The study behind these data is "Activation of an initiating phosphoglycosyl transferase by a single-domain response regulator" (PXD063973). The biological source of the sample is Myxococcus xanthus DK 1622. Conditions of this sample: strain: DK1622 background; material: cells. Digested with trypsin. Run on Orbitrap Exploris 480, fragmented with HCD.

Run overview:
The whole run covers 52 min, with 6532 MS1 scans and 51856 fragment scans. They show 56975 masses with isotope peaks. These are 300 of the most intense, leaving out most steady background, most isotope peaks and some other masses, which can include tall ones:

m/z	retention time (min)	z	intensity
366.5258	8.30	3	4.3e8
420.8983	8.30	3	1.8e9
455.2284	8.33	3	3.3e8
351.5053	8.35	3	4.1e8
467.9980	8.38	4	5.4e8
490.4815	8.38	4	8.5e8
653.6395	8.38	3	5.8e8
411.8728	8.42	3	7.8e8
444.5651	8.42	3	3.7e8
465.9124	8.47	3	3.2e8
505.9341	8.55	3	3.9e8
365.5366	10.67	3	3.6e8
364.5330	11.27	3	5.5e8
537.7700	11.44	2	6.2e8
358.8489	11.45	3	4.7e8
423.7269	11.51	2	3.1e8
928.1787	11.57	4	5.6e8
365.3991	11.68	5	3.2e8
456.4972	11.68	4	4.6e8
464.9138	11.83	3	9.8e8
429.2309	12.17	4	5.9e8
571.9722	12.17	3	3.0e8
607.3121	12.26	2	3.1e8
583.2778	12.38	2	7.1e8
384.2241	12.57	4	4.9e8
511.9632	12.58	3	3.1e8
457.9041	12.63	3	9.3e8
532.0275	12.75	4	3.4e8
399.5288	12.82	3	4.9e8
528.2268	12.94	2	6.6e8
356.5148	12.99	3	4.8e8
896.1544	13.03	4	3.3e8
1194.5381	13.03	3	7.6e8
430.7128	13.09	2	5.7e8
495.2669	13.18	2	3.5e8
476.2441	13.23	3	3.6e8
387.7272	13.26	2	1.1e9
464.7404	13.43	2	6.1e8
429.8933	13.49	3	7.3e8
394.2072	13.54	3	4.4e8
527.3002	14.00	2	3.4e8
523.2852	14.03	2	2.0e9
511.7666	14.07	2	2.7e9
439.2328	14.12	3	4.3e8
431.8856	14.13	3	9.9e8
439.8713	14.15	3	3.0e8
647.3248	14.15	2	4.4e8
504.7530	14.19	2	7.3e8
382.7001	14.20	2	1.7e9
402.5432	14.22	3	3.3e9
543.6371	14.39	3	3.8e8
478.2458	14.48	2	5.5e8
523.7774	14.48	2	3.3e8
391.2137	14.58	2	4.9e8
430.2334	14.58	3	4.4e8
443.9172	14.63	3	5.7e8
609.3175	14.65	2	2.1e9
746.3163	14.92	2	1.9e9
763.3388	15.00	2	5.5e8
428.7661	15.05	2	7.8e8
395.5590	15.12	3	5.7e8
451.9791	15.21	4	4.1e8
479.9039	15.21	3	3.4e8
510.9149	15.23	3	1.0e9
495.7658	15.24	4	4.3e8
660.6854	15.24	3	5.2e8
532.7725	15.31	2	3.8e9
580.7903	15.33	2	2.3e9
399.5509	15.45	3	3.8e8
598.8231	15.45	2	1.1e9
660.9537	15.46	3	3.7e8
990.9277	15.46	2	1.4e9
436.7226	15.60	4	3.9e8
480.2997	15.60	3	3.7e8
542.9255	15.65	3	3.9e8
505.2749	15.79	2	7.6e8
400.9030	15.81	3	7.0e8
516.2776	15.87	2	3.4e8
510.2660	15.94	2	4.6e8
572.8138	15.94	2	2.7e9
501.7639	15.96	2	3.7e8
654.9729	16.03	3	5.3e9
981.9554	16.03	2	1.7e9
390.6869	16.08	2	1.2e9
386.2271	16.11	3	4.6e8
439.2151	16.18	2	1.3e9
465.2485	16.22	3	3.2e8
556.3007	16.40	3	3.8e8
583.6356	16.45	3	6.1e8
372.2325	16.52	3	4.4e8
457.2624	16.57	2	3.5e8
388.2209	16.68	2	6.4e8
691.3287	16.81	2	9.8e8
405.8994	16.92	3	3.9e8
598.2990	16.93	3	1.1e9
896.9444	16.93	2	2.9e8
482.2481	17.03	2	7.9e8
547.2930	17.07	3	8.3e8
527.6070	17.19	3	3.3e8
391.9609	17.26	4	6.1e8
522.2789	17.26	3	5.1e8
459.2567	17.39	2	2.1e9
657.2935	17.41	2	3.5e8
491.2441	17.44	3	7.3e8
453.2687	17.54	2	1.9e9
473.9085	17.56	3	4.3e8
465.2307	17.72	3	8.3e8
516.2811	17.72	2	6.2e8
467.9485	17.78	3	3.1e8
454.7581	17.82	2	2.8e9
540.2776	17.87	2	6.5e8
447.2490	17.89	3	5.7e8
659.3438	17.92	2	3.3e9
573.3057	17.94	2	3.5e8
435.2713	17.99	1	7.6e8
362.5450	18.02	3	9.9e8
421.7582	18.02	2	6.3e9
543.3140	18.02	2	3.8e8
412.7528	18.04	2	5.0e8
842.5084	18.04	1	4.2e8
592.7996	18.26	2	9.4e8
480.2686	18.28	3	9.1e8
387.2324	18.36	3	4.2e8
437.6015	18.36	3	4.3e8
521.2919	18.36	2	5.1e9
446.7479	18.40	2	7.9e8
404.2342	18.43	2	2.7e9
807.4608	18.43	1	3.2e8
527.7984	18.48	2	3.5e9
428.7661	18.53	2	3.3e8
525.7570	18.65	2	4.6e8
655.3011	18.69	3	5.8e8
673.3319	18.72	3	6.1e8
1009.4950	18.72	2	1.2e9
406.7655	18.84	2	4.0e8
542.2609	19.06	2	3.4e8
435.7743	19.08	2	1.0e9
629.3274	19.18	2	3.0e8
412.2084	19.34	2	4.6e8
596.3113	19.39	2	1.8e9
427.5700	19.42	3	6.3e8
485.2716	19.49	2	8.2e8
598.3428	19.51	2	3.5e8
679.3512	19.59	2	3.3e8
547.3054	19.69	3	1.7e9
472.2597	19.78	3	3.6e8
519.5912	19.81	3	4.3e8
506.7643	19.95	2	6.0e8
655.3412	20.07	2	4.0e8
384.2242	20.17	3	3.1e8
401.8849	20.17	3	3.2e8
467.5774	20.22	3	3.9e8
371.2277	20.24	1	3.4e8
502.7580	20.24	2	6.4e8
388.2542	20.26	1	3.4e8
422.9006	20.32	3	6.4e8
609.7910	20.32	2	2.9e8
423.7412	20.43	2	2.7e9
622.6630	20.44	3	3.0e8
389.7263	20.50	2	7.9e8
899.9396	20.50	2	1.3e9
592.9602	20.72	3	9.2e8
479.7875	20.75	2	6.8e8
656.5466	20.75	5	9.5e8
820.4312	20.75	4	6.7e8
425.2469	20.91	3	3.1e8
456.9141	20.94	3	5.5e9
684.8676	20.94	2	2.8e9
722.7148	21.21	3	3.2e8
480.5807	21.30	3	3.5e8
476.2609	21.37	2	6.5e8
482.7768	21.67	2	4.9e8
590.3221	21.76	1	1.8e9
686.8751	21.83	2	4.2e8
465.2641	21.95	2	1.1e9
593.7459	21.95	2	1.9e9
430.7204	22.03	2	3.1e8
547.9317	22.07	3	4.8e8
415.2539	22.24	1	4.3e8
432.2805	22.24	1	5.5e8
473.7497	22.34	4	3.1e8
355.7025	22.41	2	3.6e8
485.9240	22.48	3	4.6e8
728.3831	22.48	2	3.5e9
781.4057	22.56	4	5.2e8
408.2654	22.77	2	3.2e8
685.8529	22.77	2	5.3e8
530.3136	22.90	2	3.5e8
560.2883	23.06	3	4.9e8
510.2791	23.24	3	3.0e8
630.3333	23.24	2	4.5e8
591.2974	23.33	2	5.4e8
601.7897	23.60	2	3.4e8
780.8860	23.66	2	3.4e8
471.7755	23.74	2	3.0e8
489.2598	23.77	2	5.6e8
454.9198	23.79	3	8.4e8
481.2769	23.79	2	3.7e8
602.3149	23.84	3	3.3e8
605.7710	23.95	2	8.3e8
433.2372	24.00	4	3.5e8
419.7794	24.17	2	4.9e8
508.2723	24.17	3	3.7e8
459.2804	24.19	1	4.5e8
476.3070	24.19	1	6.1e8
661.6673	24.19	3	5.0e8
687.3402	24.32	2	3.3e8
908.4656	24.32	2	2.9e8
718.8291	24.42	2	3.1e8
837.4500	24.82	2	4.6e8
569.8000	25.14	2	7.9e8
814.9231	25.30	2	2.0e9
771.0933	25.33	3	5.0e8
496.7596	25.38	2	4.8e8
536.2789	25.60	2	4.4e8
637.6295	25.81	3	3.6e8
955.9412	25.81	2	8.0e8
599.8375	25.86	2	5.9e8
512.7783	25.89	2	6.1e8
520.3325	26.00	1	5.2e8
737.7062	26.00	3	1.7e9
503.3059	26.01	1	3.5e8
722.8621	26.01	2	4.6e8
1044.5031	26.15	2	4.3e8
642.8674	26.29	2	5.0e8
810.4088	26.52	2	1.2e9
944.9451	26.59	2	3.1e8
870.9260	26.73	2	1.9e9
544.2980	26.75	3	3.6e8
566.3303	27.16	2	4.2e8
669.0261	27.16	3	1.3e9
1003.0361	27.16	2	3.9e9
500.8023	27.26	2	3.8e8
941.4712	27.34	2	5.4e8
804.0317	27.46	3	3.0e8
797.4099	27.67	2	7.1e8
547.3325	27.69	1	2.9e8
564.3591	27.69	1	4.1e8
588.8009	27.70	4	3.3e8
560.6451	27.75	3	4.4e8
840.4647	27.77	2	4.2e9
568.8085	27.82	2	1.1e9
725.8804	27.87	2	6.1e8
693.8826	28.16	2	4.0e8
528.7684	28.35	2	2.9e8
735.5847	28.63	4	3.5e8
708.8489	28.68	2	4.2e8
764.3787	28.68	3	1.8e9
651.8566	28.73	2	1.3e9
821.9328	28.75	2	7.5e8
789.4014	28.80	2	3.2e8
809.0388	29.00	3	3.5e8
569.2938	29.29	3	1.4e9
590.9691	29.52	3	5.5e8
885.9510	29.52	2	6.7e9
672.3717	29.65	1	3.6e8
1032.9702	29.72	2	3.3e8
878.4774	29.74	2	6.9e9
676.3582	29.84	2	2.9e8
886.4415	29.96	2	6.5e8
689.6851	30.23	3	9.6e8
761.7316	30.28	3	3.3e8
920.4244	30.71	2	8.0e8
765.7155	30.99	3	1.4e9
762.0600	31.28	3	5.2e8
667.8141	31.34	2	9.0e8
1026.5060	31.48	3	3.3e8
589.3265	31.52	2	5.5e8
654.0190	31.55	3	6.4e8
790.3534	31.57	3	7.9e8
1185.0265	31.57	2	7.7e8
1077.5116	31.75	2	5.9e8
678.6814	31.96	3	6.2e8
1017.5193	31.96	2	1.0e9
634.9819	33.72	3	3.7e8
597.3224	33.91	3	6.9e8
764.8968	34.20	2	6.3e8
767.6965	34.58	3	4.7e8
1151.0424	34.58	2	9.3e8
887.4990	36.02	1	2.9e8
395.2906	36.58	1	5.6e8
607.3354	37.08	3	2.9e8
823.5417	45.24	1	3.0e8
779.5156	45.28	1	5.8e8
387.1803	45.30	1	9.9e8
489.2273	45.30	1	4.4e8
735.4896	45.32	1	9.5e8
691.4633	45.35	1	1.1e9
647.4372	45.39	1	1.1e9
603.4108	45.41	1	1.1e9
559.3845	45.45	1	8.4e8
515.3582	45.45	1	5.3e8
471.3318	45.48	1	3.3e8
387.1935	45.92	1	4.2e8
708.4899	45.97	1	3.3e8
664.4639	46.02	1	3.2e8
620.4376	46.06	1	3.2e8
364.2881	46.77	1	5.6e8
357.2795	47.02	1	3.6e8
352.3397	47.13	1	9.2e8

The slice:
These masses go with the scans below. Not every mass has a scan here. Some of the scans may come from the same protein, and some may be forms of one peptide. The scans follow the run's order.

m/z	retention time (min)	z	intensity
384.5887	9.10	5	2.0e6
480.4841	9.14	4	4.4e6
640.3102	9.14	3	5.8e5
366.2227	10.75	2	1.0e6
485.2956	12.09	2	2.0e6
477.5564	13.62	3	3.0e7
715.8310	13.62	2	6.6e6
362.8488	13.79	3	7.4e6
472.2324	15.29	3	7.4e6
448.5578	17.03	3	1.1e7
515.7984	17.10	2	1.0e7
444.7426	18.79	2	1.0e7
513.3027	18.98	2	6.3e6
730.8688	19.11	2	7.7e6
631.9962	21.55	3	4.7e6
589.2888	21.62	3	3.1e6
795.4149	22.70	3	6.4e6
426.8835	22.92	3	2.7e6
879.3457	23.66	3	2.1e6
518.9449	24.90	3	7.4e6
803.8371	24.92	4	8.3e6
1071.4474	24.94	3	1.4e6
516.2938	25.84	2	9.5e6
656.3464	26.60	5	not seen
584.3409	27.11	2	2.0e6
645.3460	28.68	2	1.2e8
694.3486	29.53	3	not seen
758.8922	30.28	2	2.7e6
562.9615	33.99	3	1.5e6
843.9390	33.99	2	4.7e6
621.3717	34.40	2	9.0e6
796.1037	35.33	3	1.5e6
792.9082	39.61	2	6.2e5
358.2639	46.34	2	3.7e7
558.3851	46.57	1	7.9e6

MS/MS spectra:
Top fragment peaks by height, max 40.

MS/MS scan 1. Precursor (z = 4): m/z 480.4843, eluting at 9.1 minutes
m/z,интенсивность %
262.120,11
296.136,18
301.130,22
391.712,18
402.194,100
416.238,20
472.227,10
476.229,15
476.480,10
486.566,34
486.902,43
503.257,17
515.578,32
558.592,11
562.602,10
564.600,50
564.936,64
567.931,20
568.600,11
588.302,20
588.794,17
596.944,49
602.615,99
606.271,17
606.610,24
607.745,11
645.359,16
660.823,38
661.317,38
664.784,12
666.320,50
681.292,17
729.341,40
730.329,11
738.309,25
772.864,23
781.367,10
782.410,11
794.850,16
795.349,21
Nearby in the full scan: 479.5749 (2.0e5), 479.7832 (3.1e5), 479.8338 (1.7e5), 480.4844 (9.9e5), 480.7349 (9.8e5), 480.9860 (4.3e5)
Peptide candidates: {"LNFSHGSHEQHAENIAK": "99%"}
Source protein: Pyruvate kinase (pyk, Q1CYU9)
Matched peaks: 262.120 -> internal NF; 391.712 -> y7^2; 476.229 -> p-NH3^4; 476.480 -> p-NH3^4 13C; 486.566 -> y13^3; 486.902 -> y13^3 13C; 515.578 -> y14^3; 564.600 -> y15^3; 564.936 -> y15^3 13C; 567.931 -> b15^3; 588.794 -> y10^2; 602.615 -> y16^3; 645.359 -> y6; 660.823 -> y12^2; 664.784 -> b12-NH3^2; 729.341 -> y13^2; 772.864 -> y14^2; 782.410 -> y7; 794.850 -> b14^2; 795.349 -> b14^2 13C

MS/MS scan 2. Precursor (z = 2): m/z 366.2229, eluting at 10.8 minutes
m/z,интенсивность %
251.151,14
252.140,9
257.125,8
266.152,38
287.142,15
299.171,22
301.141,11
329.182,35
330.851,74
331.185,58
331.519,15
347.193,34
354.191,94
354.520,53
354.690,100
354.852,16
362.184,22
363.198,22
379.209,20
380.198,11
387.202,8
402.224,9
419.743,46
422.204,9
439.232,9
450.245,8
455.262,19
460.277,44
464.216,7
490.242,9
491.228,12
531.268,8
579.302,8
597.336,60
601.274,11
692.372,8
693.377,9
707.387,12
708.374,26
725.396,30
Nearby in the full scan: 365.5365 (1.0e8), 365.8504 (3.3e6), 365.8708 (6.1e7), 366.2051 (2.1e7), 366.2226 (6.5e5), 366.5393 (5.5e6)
Peptide candidates: none found
Part of the spectrum fits: NAAIQHIEAK (3+, m/z 365.54): 257.125 -> b3; 347.193 -> y3; 460.277 -> y4; 597.336 -> y5; 725.396 -> y6

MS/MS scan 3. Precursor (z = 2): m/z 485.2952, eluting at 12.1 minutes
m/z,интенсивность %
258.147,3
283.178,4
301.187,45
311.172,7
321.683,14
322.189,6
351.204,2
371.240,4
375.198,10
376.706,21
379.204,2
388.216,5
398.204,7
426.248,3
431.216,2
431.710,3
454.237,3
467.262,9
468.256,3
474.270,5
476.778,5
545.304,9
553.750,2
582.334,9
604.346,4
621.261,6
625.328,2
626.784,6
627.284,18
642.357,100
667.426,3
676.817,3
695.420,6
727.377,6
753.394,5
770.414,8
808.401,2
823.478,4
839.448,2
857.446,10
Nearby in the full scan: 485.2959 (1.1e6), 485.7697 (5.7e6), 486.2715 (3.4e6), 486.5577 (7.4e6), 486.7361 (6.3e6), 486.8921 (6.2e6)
Peptide candidates: {"RTLPNLQK": "90%"}
Source protein: Large ribosomal subunit protein bL28 (rpmB, Q1D8W1)
Matched peaks: 258.147 -> y2-NH3; 371.240 -> b3; 476.778 -> p-NH3^2; 582.334 -> b5; 667.426 -> a6; 695.420 -> b6; 823.478 -> b7
Further peaks fit a co-eluting peptide: LSQPAVAER (2+, m/z 485.77): 375.198 -> y3; 474.270 -> y4; 545.304 -> y5; 642.357 -> y6; 770.414 -> y7; 857.446 -> y8

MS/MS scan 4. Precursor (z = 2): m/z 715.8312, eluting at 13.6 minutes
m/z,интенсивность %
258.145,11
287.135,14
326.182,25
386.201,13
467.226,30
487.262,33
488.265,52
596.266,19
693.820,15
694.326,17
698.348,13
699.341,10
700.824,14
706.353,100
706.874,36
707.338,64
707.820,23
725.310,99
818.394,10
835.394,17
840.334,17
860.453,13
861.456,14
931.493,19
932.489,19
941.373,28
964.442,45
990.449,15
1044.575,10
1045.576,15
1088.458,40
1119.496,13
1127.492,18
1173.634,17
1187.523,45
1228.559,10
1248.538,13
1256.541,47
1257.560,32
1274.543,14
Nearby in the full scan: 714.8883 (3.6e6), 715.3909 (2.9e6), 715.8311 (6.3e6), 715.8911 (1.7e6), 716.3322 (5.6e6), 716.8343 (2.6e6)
Peptide candidates: {"SRVFTDEEYER": "99%"}
Source protein: UDP-glucose 4-epimerase (MXAN_5039, Q1D2C9)
Matched peaks: 287.135 -> y2-NH3; 326.182 -> b3-NH3; 467.226 -> y3; 596.266 -> y4; 706.353 -> b6; 725.310 -> y5; 835.394 -> b7; 840.334 -> y6; 941.373 -> y7; 964.442 -> b8; 1088.458 -> y8; 1127.492 -> b9; 1187.523 -> y9; 1256.541 -> b10

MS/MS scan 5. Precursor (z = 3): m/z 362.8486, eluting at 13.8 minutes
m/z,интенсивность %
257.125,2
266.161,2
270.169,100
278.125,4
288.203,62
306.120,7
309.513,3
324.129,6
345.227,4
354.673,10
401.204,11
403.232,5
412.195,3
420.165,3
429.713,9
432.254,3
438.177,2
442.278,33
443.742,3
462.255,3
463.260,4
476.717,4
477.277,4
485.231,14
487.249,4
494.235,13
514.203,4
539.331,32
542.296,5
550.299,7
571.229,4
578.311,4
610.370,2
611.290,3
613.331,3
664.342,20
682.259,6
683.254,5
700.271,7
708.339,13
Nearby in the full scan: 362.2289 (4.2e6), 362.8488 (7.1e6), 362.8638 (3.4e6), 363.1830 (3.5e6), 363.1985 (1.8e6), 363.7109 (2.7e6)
Peptide candidates: {"VEGHNFDIR": "99%"}
Source protein: Protein translocase subunit SecA (secA, Q1D1H8)
Matched peaks: 288.203 -> y2; 306.120 -> internal EGH-H2O; 324.129 -> internal EGH; 401.204 -> y6^2; 403.232 -> y3; 429.713 -> y7^2; 438.177 -> internal EGHN; 485.231 -> y8-H2O^2; 494.235 -> y8^2; 514.203 -> internal HNFD; 550.299 -> y4; 664.342 -> y5

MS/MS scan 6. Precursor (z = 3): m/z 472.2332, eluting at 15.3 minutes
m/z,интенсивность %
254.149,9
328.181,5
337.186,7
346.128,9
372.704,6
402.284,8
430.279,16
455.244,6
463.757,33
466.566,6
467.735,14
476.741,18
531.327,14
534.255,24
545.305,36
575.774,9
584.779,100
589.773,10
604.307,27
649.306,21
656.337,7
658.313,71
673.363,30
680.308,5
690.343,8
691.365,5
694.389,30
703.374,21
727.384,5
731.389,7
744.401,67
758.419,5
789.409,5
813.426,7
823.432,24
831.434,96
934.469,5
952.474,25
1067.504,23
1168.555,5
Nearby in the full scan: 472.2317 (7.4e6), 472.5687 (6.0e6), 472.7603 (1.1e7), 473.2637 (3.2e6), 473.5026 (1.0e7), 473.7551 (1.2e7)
Peptide candidates: {"VFTDEEYERVK": "99%"}
Source protein: UDP-glucose 4-epimerase (MXAN_5039, Q1D2C9)
Matched peaks: 402.284 -> y3; 467.735 -> y7-H2O^2; 476.741 -> y7^2; 531.327 -> y4; 534.255 -> y8^2; 575.774 -> y9-H2O^2; 584.779 -> y9^2; 649.306 -> y10-H2O^2; 658.313 -> y10^2; 694.389 -> y5; 823.432 -> y6; 934.469 -> y7-H2O; 952.474 -> y7; 1067.504 -> y8; 1168.555 -> y9

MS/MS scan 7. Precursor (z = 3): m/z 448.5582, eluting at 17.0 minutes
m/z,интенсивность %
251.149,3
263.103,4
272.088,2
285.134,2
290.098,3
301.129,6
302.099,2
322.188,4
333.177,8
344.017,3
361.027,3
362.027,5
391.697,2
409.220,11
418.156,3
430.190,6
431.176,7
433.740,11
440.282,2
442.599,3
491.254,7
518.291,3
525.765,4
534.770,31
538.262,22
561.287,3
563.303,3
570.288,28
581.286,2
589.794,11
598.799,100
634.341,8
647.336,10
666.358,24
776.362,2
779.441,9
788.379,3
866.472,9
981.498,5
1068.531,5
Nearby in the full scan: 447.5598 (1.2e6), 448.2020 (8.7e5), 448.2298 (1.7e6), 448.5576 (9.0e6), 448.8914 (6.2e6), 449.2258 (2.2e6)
Peptide candidates: {"YLVGNLEQDHR": "60%", "EQPEAERLSER": "10%"}
Another sequence also explains some of the peaks.
Source protein: Hydrolase, alpha/beta fold family (MXAN_3972, Q1D5C1), if the peptide is right
Matched peaks (first sequence): nothing assigned

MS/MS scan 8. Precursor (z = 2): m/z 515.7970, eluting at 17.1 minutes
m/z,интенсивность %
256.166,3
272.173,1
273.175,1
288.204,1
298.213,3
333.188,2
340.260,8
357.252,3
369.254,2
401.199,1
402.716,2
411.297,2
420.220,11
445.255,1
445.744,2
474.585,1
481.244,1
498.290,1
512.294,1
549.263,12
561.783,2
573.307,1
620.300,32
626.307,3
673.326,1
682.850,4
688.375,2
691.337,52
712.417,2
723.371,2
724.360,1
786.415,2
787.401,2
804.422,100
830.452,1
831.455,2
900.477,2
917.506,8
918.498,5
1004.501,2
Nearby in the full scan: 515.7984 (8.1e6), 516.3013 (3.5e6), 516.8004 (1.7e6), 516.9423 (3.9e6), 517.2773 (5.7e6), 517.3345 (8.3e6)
Peptide candidates: {"IILAAESSAR": "99%"}
Source protein: Pyruvate kinase (pyk, Q1CYU9)
Matched peaks: 256.166 -> internal LAA; 298.213 -> internal ILA; 333.188 -> y3; 340.260 -> b3; 402.716 -> y8^2; 411.297 -> b4; 420.220 -> y4; 549.263 -> y5; 620.300 -> y6; 673.326 -> y7-H2O; 691.337 -> y7; 786.415 -> y8-H2O; 787.401 -> y8-NH3; 804.422 -> y8; 900.477 -> y9-NH3; 917.506 -> y9

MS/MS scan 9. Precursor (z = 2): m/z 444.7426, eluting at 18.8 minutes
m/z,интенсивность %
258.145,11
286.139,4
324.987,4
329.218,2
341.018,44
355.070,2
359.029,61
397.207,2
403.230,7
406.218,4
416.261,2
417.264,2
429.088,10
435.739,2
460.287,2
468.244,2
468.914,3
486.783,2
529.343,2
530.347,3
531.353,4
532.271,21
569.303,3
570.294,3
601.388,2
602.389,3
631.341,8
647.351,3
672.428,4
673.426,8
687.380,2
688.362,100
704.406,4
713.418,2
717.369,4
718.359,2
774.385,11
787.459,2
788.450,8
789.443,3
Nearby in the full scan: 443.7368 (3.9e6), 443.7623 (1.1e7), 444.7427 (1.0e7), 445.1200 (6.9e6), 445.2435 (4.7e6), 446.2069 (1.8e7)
Peptide candidates: {"SLGVELDR": "99%"}
Source protein: NADH:ubiquinone reductase (non-electrogenic) (MXAN_1442, Q1DCC4)
Matched peaks: 258.145 -> b3; 286.139 -> internal GVE; 403.230 -> y3; 435.739 -> p-H2O^2; 468.244 -> b5-H2O; 532.271 -> y4; 631.341 -> y5; 688.362 -> y6

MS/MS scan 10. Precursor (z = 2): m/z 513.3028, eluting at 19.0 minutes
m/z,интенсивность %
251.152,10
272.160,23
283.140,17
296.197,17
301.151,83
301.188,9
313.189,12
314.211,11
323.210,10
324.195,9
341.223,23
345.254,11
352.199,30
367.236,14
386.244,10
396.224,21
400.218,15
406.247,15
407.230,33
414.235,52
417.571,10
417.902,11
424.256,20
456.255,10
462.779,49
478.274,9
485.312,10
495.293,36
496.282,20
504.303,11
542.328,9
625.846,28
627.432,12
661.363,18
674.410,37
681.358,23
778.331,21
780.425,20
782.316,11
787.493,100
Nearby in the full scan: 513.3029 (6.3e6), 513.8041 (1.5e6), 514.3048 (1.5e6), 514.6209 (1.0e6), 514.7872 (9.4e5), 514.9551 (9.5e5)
Peptide candidates: {"THLTLDVVK": "99%"}
Source protein: UDP-glucose 4-epimerase (MXAN_5039, Q1D2C9)
Matched peaks: 345.254 -> y3; 352.199 -> b3; 462.779 -> y8^2; 504.303 -> p-H2O^2; 674.410 -> y6; 681.358 -> b6; 780.425 -> b7; 787.493 -> y7

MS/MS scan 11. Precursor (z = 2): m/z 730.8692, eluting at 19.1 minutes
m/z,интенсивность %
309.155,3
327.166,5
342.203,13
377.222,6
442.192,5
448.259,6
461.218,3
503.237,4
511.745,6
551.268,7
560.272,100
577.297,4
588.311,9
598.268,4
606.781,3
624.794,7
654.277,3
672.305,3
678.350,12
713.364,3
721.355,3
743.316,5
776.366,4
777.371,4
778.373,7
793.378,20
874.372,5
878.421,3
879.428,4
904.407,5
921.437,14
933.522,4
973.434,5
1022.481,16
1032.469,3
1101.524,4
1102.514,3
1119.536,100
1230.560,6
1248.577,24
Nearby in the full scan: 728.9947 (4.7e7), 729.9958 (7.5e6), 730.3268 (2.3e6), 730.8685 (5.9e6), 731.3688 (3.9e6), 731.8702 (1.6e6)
Peptide candidates: {"VLEPTQDTEAMVK": "99%"}
Source protein: Pyruvate kinase (pyk, Q1CYU9)
Matched peaks: 309.155 -> internal PTQ-H2O; 327.166 -> internal PTQ; 342.203 -> b3; 377.222 -> y3; 442.192 -> internal PTQD; 448.259 -> y4; 461.218 -> y8^2; 503.237 -> y9-NH3^2; 511.745 -> y9^2; 551.268 -> y10-H2O^2; 560.272 -> y10^2; 577.297 -> y5; 624.794 -> y11^2; 678.350 -> y6; 793.378 -> y7; 904.407 -> y8-NH3; 921.437 -> y8; 1022.481 -> y9; 1101.524 -> y10-H2O; 1102.514 -> y10-NH3; 1119.536 -> y10; 1230.560 -> y11-H2O; 1248.577 -> y11

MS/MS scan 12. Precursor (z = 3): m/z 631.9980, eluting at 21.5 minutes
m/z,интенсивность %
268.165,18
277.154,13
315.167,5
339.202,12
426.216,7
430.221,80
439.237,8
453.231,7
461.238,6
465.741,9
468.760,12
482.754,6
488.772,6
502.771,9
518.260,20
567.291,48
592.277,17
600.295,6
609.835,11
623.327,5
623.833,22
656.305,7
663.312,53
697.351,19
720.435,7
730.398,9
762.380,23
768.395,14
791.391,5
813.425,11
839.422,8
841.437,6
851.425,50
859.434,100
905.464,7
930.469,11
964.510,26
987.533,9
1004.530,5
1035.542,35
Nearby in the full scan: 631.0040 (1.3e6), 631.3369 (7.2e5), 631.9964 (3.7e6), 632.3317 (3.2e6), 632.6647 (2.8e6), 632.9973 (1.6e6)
Peptide candidates: {"DAEGKPVPGLAPVAMQEGK": "90%"}
Source protein: NADH:ubiquinone reductase (non-electrogenic) (MXAN_1442, Q1DCC4)
Matched peaks: 268.165 -> internal PGL; 315.167 -> y3-H2O; 339.202 -> internal PGLA; 426.216 -> b9^2; 430.221 -> y8^2; 461.238 -> y4; 465.741 -> y9^2; 482.754 -> b10^2; 592.277 -> y5; 656.305 -> internal PVAMQE; 663.312 -> y6; 697.351 -> b7; 762.380 -> y7; 851.425 -> b9; 859.434 -> y8; 930.469 -> y9; 964.510 -> b10; 1035.542 -> b11

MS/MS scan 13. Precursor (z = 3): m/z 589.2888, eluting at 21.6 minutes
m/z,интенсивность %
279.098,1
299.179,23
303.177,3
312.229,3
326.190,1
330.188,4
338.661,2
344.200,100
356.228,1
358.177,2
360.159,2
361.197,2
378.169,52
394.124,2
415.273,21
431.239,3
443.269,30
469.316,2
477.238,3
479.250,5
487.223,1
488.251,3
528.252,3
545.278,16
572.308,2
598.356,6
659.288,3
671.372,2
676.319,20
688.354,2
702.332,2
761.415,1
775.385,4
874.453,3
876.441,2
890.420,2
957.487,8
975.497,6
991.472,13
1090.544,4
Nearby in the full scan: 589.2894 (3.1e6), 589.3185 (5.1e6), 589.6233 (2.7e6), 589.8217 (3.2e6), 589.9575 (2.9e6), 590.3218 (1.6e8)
Peptide candidates: {"KNLLEYDDVMNQQR": "99%"}
Source protein: Protein translocase subunit SecA (secA, Q1D1H8)
Matched peaks: 303.177 -> y2; 338.661 -> y5^2; 356.228 -> b3; 394.124 -> internal YDD; 431.239 -> y3; 469.316 -> b4; 528.252 -> y4-NH3; 545.278 -> y4; 598.356 -> b5; 659.288 -> y5-NH3; 676.319 -> y5; 761.415 -> b6; 775.385 -> y6; 876.441 -> b7; 890.420 -> y7; 991.472 -> b8; 1090.544 -> b9

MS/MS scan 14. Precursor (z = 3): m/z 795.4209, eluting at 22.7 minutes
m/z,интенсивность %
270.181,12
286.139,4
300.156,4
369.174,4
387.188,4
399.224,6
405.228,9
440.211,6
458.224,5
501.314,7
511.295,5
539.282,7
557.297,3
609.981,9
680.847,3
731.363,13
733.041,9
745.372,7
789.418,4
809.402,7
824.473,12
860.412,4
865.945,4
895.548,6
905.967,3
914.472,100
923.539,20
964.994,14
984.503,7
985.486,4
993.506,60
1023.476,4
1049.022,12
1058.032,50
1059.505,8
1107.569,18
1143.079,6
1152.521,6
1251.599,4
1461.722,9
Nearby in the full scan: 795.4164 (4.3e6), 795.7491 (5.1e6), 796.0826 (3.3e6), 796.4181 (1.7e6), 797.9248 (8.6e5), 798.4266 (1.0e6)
Peptide candidates: {"RQVLAAGAGVPLVEYDEDPKTR": "90%"}
Source protein: Protein translocase subunit SecA (secA, Q1D1H8)
Matched peaks: 300.156 -> y5-NH3^2; 501.314 -> y4; 731.363 -> y12^2; 745.372 -> y6; 789.418 -> p-H2O^3; 809.402 -> y14^2; 824.473 -> b9; 860.412 -> y7; 895.548 -> a10; 923.539 -> b10; 1023.476 -> y8; 1152.521 -> y9; 1251.599 -> y10; 1461.722 -> y12

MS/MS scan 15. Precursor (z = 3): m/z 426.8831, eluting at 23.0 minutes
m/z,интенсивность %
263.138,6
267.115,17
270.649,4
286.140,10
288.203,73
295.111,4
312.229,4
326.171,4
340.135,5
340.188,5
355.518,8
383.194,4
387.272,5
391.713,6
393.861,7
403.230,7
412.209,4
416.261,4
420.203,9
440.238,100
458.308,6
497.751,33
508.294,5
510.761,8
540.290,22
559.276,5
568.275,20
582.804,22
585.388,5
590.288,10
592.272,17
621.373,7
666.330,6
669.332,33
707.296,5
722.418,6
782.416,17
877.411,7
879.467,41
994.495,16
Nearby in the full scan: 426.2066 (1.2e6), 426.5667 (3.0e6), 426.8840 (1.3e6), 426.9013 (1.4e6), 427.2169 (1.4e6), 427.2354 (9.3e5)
Peptide candidates: {"VDVTPEAAAVIR with a calcium ion in place of two protons (+37.947 Da) (unlocalised)": "40%"}
Source protein: UDP-glucose 4-epimerase (MXAN_5039, Q1D2C9), if the peptide is right
Matched peaks: 288.203 -> y2; 355.518 -> y10^3; 387.272 -> y3; 393.861 -> y11^3; 458.308 -> y4; 590.288 -> y11^2

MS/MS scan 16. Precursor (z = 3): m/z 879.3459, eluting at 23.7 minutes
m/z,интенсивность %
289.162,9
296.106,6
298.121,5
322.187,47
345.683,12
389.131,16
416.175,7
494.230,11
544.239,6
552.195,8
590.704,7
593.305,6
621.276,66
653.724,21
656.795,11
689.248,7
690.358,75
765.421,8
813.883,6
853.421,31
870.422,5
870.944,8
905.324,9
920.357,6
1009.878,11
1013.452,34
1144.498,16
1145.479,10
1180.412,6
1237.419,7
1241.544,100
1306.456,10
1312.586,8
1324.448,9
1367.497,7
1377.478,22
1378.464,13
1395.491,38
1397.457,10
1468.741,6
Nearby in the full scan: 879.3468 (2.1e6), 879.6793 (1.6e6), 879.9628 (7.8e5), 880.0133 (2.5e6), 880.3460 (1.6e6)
Peptide candidates: {"MFHQSGGC[+57.0215]C[+57.0215]DGSAPMC[+57.0215]YPVGDFR": "99%"}
Source protein: UDP-glucose 4-epimerase (MXAN_5039, Q1D2C9)
Matched peaks: 322.187 -> y2; 345.683 -> y6^2; 389.131 -> internal PMC[+57.0215]; 416.175 -> b3; 544.239 -> b4; 552.195 -> internal PMC[+57.0215]Y; 590.704 -> b10^2; 593.305 -> y5; 621.276 -> y10^2; 653.724 -> b12-H2O^2; 656.795 -> y11^2; 689.248 -> b13-H2O^2; 690.358 -> y6; 853.421 -> y7; 1013.452 -> y8; 1144.498 -> y9; 1237.419 -> b11; 1241.544 -> y10; 1312.586 -> y11; 1324.448 -> b12; 1367.497 -> a13; 1377.478 -> b13-H2O; 1378.464 -> b13-NH3; 1395.491 -> b13

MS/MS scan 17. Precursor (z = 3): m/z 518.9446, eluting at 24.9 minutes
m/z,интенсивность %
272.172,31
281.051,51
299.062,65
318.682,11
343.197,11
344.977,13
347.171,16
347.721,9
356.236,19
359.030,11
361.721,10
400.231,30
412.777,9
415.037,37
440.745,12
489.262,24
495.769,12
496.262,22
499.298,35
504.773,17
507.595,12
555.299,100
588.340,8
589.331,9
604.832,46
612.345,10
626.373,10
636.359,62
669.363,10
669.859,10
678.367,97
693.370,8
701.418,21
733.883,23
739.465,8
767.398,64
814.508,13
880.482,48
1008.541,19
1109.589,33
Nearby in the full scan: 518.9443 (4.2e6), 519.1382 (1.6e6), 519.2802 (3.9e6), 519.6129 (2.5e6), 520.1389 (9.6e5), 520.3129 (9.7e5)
Peptide candidates: {"AQFVTQLMHVQPR": "99%"}
Source protein: Protein translocase subunit SecA (secA, Q1D1H8)
Matched peaks: 272.172 -> y2; 318.682 -> y5^2; 343.197 -> internal TQL; 347.171 -> b3; 400.231 -> y3; 440.745 -> y7^2; 496.262 -> y8-NH3^2; 499.298 -> y4; 504.773 -> y8^2; 555.299 -> y9^2; 604.832 -> y10^2; 636.359 -> y5; 669.363 -> y11-H2O^2; 669.859 -> y11-NH3^2; 678.367 -> y11^2; 733.883 -> y12-NH3^2; 767.398 -> y6; 880.482 -> y7; 1008.541 -> y8; 1109.589 -> y9

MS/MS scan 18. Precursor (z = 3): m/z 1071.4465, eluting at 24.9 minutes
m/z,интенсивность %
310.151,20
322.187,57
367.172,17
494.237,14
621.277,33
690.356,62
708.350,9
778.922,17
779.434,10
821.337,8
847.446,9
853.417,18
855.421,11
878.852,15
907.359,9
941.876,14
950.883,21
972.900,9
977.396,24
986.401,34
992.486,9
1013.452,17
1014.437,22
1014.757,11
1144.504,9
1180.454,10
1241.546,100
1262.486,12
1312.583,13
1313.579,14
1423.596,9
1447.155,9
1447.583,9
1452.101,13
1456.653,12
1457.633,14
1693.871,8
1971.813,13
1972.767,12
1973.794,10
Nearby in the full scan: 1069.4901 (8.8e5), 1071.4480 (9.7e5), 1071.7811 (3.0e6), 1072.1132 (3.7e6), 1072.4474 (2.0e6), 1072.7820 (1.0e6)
Relative to scan 16, this peptide measures about 576.30 Da heavier. The peaks in common include scan 16's y2, y6, y7, y8, y9, y10, y10^2 and y11. Moved by the same mass, divided by the ion's charge: scan 16's b3 to 992.486 (b9 here), b10^2 to 878.852 (b16^2 here), b13 to 1971.813 (b19 here).
Peptide candidates: {"ATHGPLMFHQSGGC[+57.0215]C[+57.0215]DGSAPMC[+57.0215]YPVGDFR": "99%"}
Source protein: UDP-glucose 4-epimerase (MXAN_5039, Q1D2C9)
Matched peaks: 310.151 -> b3; 322.187 -> y2; 367.172 -> b4; 494.237 -> y4; 621.277 -> y10^2; 690.356 -> y6; 708.350 -> b7; 821.337 -> b15^2; 853.417 -> y7; 855.421 -> b8; 878.852 -> b16^2; 907.359 -> b17^2; 941.876 -> b18-H2O^2; 950.883 -> b18^2; 977.396 -> b19-H2O^2; 986.401 -> b19^2; 992.486 -> b9; 1013.452 -> y8; 1144.504 -> y9; 1180.454 -> b22^2; 1241.546 -> y10; 1312.583 -> y11; 1313.579 -> y11 13C; 1423.596 -> y25^2; 1452.101 -> y26^2; 1456.653 -> y13; 1971.813 -> b19

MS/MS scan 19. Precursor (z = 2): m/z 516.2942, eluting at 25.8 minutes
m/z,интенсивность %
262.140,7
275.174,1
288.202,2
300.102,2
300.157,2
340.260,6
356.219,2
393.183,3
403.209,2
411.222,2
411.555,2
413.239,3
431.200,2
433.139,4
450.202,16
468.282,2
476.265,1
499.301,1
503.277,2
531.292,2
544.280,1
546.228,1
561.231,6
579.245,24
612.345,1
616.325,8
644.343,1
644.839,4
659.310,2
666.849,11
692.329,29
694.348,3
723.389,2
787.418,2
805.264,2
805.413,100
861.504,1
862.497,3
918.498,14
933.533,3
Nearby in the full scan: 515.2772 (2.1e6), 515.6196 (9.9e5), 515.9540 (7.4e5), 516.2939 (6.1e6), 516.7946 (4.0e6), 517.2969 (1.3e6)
Peptide candidates: {"IILIEGMDK": "99%"}
Source protein: NADH:ubiquinone reductase (non-electrogenic) (MXAN_1442, Q1DCC4)
Matched peaks: 262.140 -> y2; 300.157 -> internal IEG; 340.260 -> b3; 356.219 -> internal LIE; 393.183 -> y3; 403.209 -> y7^2; 413.239 -> internal LIEG; 431.200 -> internal IEGM; 433.139 -> internal EGMD; 450.202 -> y4; 561.231 -> y5-H2O; 579.245 -> y5; 692.329 -> y6; 805.413 -> y7; 918.498 -> y8

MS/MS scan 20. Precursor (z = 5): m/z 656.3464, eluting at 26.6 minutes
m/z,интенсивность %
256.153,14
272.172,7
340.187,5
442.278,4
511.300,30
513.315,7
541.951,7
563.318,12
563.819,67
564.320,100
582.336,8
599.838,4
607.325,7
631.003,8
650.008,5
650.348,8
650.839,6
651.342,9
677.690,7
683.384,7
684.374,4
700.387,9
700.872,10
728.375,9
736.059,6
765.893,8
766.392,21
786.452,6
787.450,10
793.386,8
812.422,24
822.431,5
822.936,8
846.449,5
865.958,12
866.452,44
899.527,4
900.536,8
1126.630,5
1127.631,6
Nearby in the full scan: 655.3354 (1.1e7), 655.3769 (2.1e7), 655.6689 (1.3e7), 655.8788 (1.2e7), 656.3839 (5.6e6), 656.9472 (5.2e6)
Peptide candidates: no peptide assigned

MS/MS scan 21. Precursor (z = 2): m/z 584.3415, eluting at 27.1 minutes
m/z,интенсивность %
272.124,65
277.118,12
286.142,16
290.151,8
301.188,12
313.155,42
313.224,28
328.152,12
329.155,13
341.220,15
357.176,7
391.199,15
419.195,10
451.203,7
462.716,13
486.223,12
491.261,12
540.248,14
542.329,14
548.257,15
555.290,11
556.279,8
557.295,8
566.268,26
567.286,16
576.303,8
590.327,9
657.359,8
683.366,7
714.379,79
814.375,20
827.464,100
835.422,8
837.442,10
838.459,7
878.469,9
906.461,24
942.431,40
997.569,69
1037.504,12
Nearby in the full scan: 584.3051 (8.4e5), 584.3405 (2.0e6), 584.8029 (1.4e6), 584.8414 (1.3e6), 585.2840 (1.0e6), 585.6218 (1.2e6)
Peptide candidates: {"AVGILGDLQGPK": "99%"}
Source protein: Pyruvate kinase (pyk, Q1CYU9)
Matched peaks: 286.142 -> internal LGD; 301.188 -> y3; 313.224 -> a4; 341.220 -> b4; 357.176 -> internal DLQ; 542.329 -> y5; 657.359 -> y6; 714.379 -> y7; 827.464 -> y8; 997.569 -> y10

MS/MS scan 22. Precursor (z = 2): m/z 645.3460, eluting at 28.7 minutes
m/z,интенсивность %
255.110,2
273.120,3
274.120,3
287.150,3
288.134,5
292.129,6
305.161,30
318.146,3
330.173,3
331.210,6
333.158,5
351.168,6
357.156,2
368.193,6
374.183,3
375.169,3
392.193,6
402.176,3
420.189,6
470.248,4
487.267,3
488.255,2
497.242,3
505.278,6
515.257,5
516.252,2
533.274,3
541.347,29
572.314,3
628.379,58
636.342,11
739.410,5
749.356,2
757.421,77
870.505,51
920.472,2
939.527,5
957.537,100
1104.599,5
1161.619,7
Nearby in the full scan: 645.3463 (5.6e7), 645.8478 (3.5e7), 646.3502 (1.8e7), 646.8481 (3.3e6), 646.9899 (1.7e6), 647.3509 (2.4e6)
Peptide candidates: {"GAGFSLESPLGVR": "99%"}
Source protein: UDP-glucose 4-epimerase (MXAN_5039, Q1D2C9)
Matched peaks: 274.120 -> internal GFS-H2O; 292.129 -> internal GFS; 305.161 -> a4; 331.210 -> y3; 333.158 -> b4; 392.193 -> a5; 402.176 -> b5-H2O; 420.189 -> b5; 505.278 -> a6; 515.257 -> b6-H2O; 533.274 -> b6; 541.347 -> y5; 572.314 -> y11-H2O^2; 628.379 -> y6; 636.342 -> p-H2O^2; 739.410 -> y7-H2O; 757.421 -> y7; 870.505 -> y8; 939.527 -> y9-H2O; 957.537 -> y9; 1104.599 -> y10; 1161.619 -> y11

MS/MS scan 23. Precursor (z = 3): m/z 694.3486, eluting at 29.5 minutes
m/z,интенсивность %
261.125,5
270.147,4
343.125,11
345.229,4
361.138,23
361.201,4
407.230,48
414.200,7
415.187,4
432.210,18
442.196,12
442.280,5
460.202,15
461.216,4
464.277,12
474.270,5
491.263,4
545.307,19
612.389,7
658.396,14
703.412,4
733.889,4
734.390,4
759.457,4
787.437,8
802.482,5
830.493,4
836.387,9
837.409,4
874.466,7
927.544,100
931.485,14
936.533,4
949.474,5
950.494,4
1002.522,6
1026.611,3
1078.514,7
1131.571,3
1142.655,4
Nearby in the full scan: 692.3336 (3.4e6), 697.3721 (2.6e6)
Peptide candidates: {"VDDAGHAGLLEAGSEIAEAVR with an M+1 precursor": "99%"}
Source protein: Hydrolase, alpha/beta fold family (MXAN_3972, Q1D5C1)
Matched peaks: 345.229 -> y3; 474.270 -> y4; 545.307 -> y5; 658.396 -> y6; 734.390 -> y15-H2O^2; 787.437 -> y7; 836.387 -> b9; 874.466 -> y8; 931.485 -> y9; 949.474 -> b10; 1002.522 -> y10; 1078.514 -> b11; 1131.571 -> y11

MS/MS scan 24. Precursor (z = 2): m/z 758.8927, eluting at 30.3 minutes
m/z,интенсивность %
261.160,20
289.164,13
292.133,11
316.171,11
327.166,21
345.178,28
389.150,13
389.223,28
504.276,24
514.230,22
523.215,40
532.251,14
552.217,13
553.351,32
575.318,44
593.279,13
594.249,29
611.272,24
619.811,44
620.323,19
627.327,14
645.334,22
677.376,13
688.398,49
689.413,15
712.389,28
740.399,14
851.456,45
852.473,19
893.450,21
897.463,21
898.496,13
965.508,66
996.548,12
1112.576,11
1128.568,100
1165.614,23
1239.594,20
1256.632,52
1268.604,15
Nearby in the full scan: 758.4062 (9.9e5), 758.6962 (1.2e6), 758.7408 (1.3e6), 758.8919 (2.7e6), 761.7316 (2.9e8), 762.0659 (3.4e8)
Peptide candidates: {"FLQYNYLATIDR": "99%"}
Source protein: Protein translocase subunit SecA (secA, Q1D1H8)
Matched peaks: 261.160 -> b2; 389.223 -> b3; 504.276 -> y4; 575.318 -> y5; 619.811 -> y10-H2O^2; 688.398 -> y6; 851.456 -> y7; 965.508 -> y8; 1128.568 -> y9; 1239.594 -> y10-NH3; 1256.632 -> y10

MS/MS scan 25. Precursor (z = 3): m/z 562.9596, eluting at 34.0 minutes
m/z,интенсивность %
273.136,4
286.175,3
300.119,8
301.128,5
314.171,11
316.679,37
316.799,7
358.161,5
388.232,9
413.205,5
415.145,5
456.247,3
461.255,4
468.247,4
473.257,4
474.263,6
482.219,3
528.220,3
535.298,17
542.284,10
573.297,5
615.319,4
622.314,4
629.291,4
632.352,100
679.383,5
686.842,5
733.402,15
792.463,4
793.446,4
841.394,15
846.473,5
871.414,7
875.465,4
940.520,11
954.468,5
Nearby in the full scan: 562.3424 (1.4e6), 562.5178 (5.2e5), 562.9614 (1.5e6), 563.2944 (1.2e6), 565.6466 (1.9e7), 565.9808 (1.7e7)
Peptide candidates: {"AIELDPSDLTPFVNR": "99%"}
Source protein: Tetratricopeptide repeat protein (MXAN_2461, Q1D9J2)
Matched peaks: 286.175 -> a3; 300.119 -> internal DPS; 314.171 -> b3; 316.679 -> y5^2; 358.161 -> internal ELD; 388.232 -> y3; 413.205 -> internal LDPS; 415.145 -> internal DPSD; 535.298 -> y4; 542.284 -> b5; 573.297 -> y10^2; 615.319 -> y5-NH3; 632.352 -> y5; 733.402 -> y6; 841.394 -> b8; 846.473 -> y7; 954.468 -> b9

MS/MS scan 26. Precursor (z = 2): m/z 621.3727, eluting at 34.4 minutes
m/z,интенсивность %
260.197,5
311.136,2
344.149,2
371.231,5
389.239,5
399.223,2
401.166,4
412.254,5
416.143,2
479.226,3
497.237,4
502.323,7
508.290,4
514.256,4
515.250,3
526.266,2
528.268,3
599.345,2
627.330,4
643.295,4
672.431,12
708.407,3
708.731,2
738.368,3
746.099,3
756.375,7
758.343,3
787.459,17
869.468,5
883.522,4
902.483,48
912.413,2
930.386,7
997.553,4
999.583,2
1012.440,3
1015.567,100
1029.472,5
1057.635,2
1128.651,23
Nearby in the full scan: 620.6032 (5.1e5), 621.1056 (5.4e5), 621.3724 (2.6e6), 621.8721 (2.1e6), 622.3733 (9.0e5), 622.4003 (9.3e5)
Peptide candidates: {"ILLDDGLLELK": "99%"}
Source protein: Pyruvate kinase (pyk, Q1CYU9)
Matched peaks: 260.197 -> y2; 371.231 -> y3-H2O; 389.239 -> y3; 399.223 -> internal DGLL; 401.166 -> internal LDDG; 502.323 -> y4; 508.290 -> y9^2; 627.330 -> b6; 672.431 -> y6; 787.459 -> y7; 902.483 -> y8; 997.553 -> y9-H2O; 1015.567 -> y9; 1128.651 -> y10

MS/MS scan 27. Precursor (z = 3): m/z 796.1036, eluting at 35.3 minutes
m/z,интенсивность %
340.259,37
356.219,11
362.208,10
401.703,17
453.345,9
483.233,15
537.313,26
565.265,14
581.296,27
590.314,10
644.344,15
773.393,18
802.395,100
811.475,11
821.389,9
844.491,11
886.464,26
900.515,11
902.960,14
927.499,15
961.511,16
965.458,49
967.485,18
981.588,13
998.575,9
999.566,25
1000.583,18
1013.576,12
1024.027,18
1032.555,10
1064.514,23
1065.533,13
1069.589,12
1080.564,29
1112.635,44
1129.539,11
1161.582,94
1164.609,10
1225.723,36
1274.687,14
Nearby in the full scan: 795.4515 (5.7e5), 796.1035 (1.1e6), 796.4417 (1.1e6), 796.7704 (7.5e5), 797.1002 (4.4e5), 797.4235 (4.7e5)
Peptide candidates: {"IILIEGMDKVLPVYPDDLSQK": "99%"}
Source protein: NADH:ubiquinone reductase (non-electrogenic) (MXAN_1442, Q1DCC4)
Matched peaks: 340.259 -> b3; 356.219 -> internal LIE; 362.208 -> y3; 401.703 -> y7^2; 453.345 -> b4; 483.233 -> y8^2; 581.296 -> y10^2; 590.314 -> y5; 802.395 -> y7; 902.960 -> y16^2; 965.458 -> y8; 967.485 -> y17^2; 1013.576 -> b9; 1024.027 -> y18^2; 1064.514 -> y9; 1080.564 -> y19^2; 1112.635 -> b10; 1161.582 -> y10; 1225.723 -> b11; 1274.687 -> y11

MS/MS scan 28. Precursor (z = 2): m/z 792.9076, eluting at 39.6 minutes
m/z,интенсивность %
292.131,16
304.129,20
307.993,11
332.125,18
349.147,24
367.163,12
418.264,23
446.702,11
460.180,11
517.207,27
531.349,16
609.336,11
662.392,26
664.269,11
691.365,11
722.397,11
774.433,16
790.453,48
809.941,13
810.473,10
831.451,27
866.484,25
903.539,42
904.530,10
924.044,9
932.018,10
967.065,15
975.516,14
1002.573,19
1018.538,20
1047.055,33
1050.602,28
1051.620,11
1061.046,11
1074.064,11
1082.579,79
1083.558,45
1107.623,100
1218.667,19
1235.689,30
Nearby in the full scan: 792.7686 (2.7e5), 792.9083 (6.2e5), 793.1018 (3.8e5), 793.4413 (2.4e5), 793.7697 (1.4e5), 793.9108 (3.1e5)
Peptide candidates: {"EGYQGFIQMLSAIK": "99%"}
Source protein: Protein translocase subunit SecA (secA, Q1D1H8)
Matched peaks: 292.131 -> internal YQ; 332.125 -> b3-H2O; 418.264 -> y4; 460.180 -> b4-H2O; 517.207 -> b5-H2O; 531.349 -> y5; 609.336 -> y11-H2O^2; 662.392 -> y6; 664.269 -> b6-H2O; 691.365 -> y12-NH3^2; 790.453 -> y7; 903.539 -> y8; 1050.602 -> y9; 1107.623 -> y10; 1218.667 -> y11-NH3; 1235.689 -> y11

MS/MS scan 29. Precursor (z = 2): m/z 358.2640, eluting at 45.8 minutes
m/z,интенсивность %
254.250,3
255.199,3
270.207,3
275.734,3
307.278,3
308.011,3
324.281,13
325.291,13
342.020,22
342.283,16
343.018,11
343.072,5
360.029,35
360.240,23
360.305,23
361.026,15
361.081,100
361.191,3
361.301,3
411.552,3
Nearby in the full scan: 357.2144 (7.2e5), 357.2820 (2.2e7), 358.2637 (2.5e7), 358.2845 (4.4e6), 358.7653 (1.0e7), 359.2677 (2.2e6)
Peptide candidates: no confident match

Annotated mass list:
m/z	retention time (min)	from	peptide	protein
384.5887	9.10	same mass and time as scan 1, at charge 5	LNFSHGSHEQHAENIAK	pyk
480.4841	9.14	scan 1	LNFSHGSHEQHAENIAK	pyk
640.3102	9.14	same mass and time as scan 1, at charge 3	LNFSHGSHEQHAENIAK	pyk
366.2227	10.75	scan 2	unknown	-
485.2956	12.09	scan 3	RTLPNLQK	rpmB
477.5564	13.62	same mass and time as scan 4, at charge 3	SRVFTDEEYER	UDP-glucose 4-epimerase (Q1D2C9)
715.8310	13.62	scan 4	SRVFTDEEYER	UDP-glucose 4-epimerase (Q1D2C9)
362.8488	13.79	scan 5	VEGHNFDIR	secA
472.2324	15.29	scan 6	VFTDEEYERVK	UDP-glucose 4-epimerase (Q1D2C9)
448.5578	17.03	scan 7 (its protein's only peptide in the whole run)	YLVGNLEQDHR (uncertain)	Hydrolase, alpha/beta fold family (Q1D5C1), if the peptide is right (rests on one peptide)
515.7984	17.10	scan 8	IILAAESSAR	pyk
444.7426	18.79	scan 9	SLGVELDR	NADH:ubiquinone reductase (non-electrogenic) (Q1DCC4)
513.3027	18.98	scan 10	THLTLDVVK	UDP-glucose 4-epimerase (Q1D2C9)
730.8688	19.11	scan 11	VLEPTQDTEAMVK	pyk
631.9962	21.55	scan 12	DAEGKPVPGLAPVAMQEGK	NADH:ubiquinone reductase (non-electrogenic) (Q1DCC4)
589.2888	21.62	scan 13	KNLLEYDDVMNQQR	secA
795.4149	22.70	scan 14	RQVLAAGAGVPLVEYDEDPKTR	secA
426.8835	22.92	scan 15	VDVTPEAAAVIR with a calcium ion in place of two protons (+37.947 Da) (unlocalised) (only a guess)	UDP-glucose 4-epimerase (Q1D2C9), if the peptide is right
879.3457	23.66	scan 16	MFHQSGGC[+57.0215]C[+57.0215]DGSAPMC[+57.0215]YPVGDFR	UDP-glucose 4-epimerase (Q1D2C9)
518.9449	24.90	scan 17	AQFVTQLMHVQPR	secA
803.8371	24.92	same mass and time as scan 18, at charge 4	ATHGPLMFHQSGGC[+57.0215]C[+57.0215]DGSAPMC[+57.0215]YPVGDFR	UDP-glucose 4-epimerase (Q1D2C9)
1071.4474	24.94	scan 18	ATHGPLMFHQSGGC[+57.0215]C[+57.0215]DGSAPMC[+57.0215]YPVGDFR	UDP-glucose 4-epimerase (Q1D2C9)
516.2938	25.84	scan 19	IILIEGMDK	NADH:ubiquinone reductase (non-electrogenic) (Q1DCC4)
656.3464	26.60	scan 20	unknown	-
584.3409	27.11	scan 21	AVGILGDLQGPK	pyk
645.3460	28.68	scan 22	GAGFSLESPLGVR	UDP-glucose 4-epimerase (Q1D2C9)
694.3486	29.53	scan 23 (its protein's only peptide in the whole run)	VDDAGHAGLLEAGSEIAEAVR with an M+1 precursor	Hydrolase, alpha/beta fold family (Q1D5C1) (rests on one peptide)
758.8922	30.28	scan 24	FLQYNYLATIDR	secA
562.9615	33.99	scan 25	AIELDPSDLTPFVNR	Tetratricopeptide repeat protein (Q1D9J2)
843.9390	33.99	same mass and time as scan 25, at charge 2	AIELDPSDLTPFVNR	Tetratricopeptide repeat protein (Q1D9J2)
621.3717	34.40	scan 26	ILLDDGLLELK	pyk
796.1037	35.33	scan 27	IILIEGMDKVLPVYPDDLSQK	NADH:ubiquinone reductase (non-electrogenic) (Q1DCC4)
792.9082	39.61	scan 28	EGYQGFIQMLSAIK	secA
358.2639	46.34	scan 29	unknown	-
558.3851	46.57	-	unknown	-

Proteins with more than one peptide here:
- Scans 1, 8, 11, 21 and 26: 5 peptides of Pyruvate kinase (pyk, Q1CYU9). These scans cover residues 33-49, 60-71, 122-132, 330-339 and 423-435 of its 477 residues.
- Scans 4, 6, 10, 16, 18 and 22: 6 peptides of UDP-glucose 4-epimerase (MXAN_5039, Q1D2C9). These scans cover residues 37-65, 94-102, 105-117 and 122-134 of its 145 residues. Scan 15 may belong here too.
- Scans 5, 13, 14, 17, 24 and 28: 6 peptides of Protein translocase subunit SecA (secA, Q1D1H8). These scans cover residues 645-667, 675-696, 792-803 and 836-862 of its 940 residues.
- Scans 9, 12, 19 and 27: 4 peptides of NADH:ubiquinone reductase (non-electrogenic) (MXAN_1442, Q1DCC4). These scans cover residues 202-222, 274-281 and 310-328 of its 461 residues.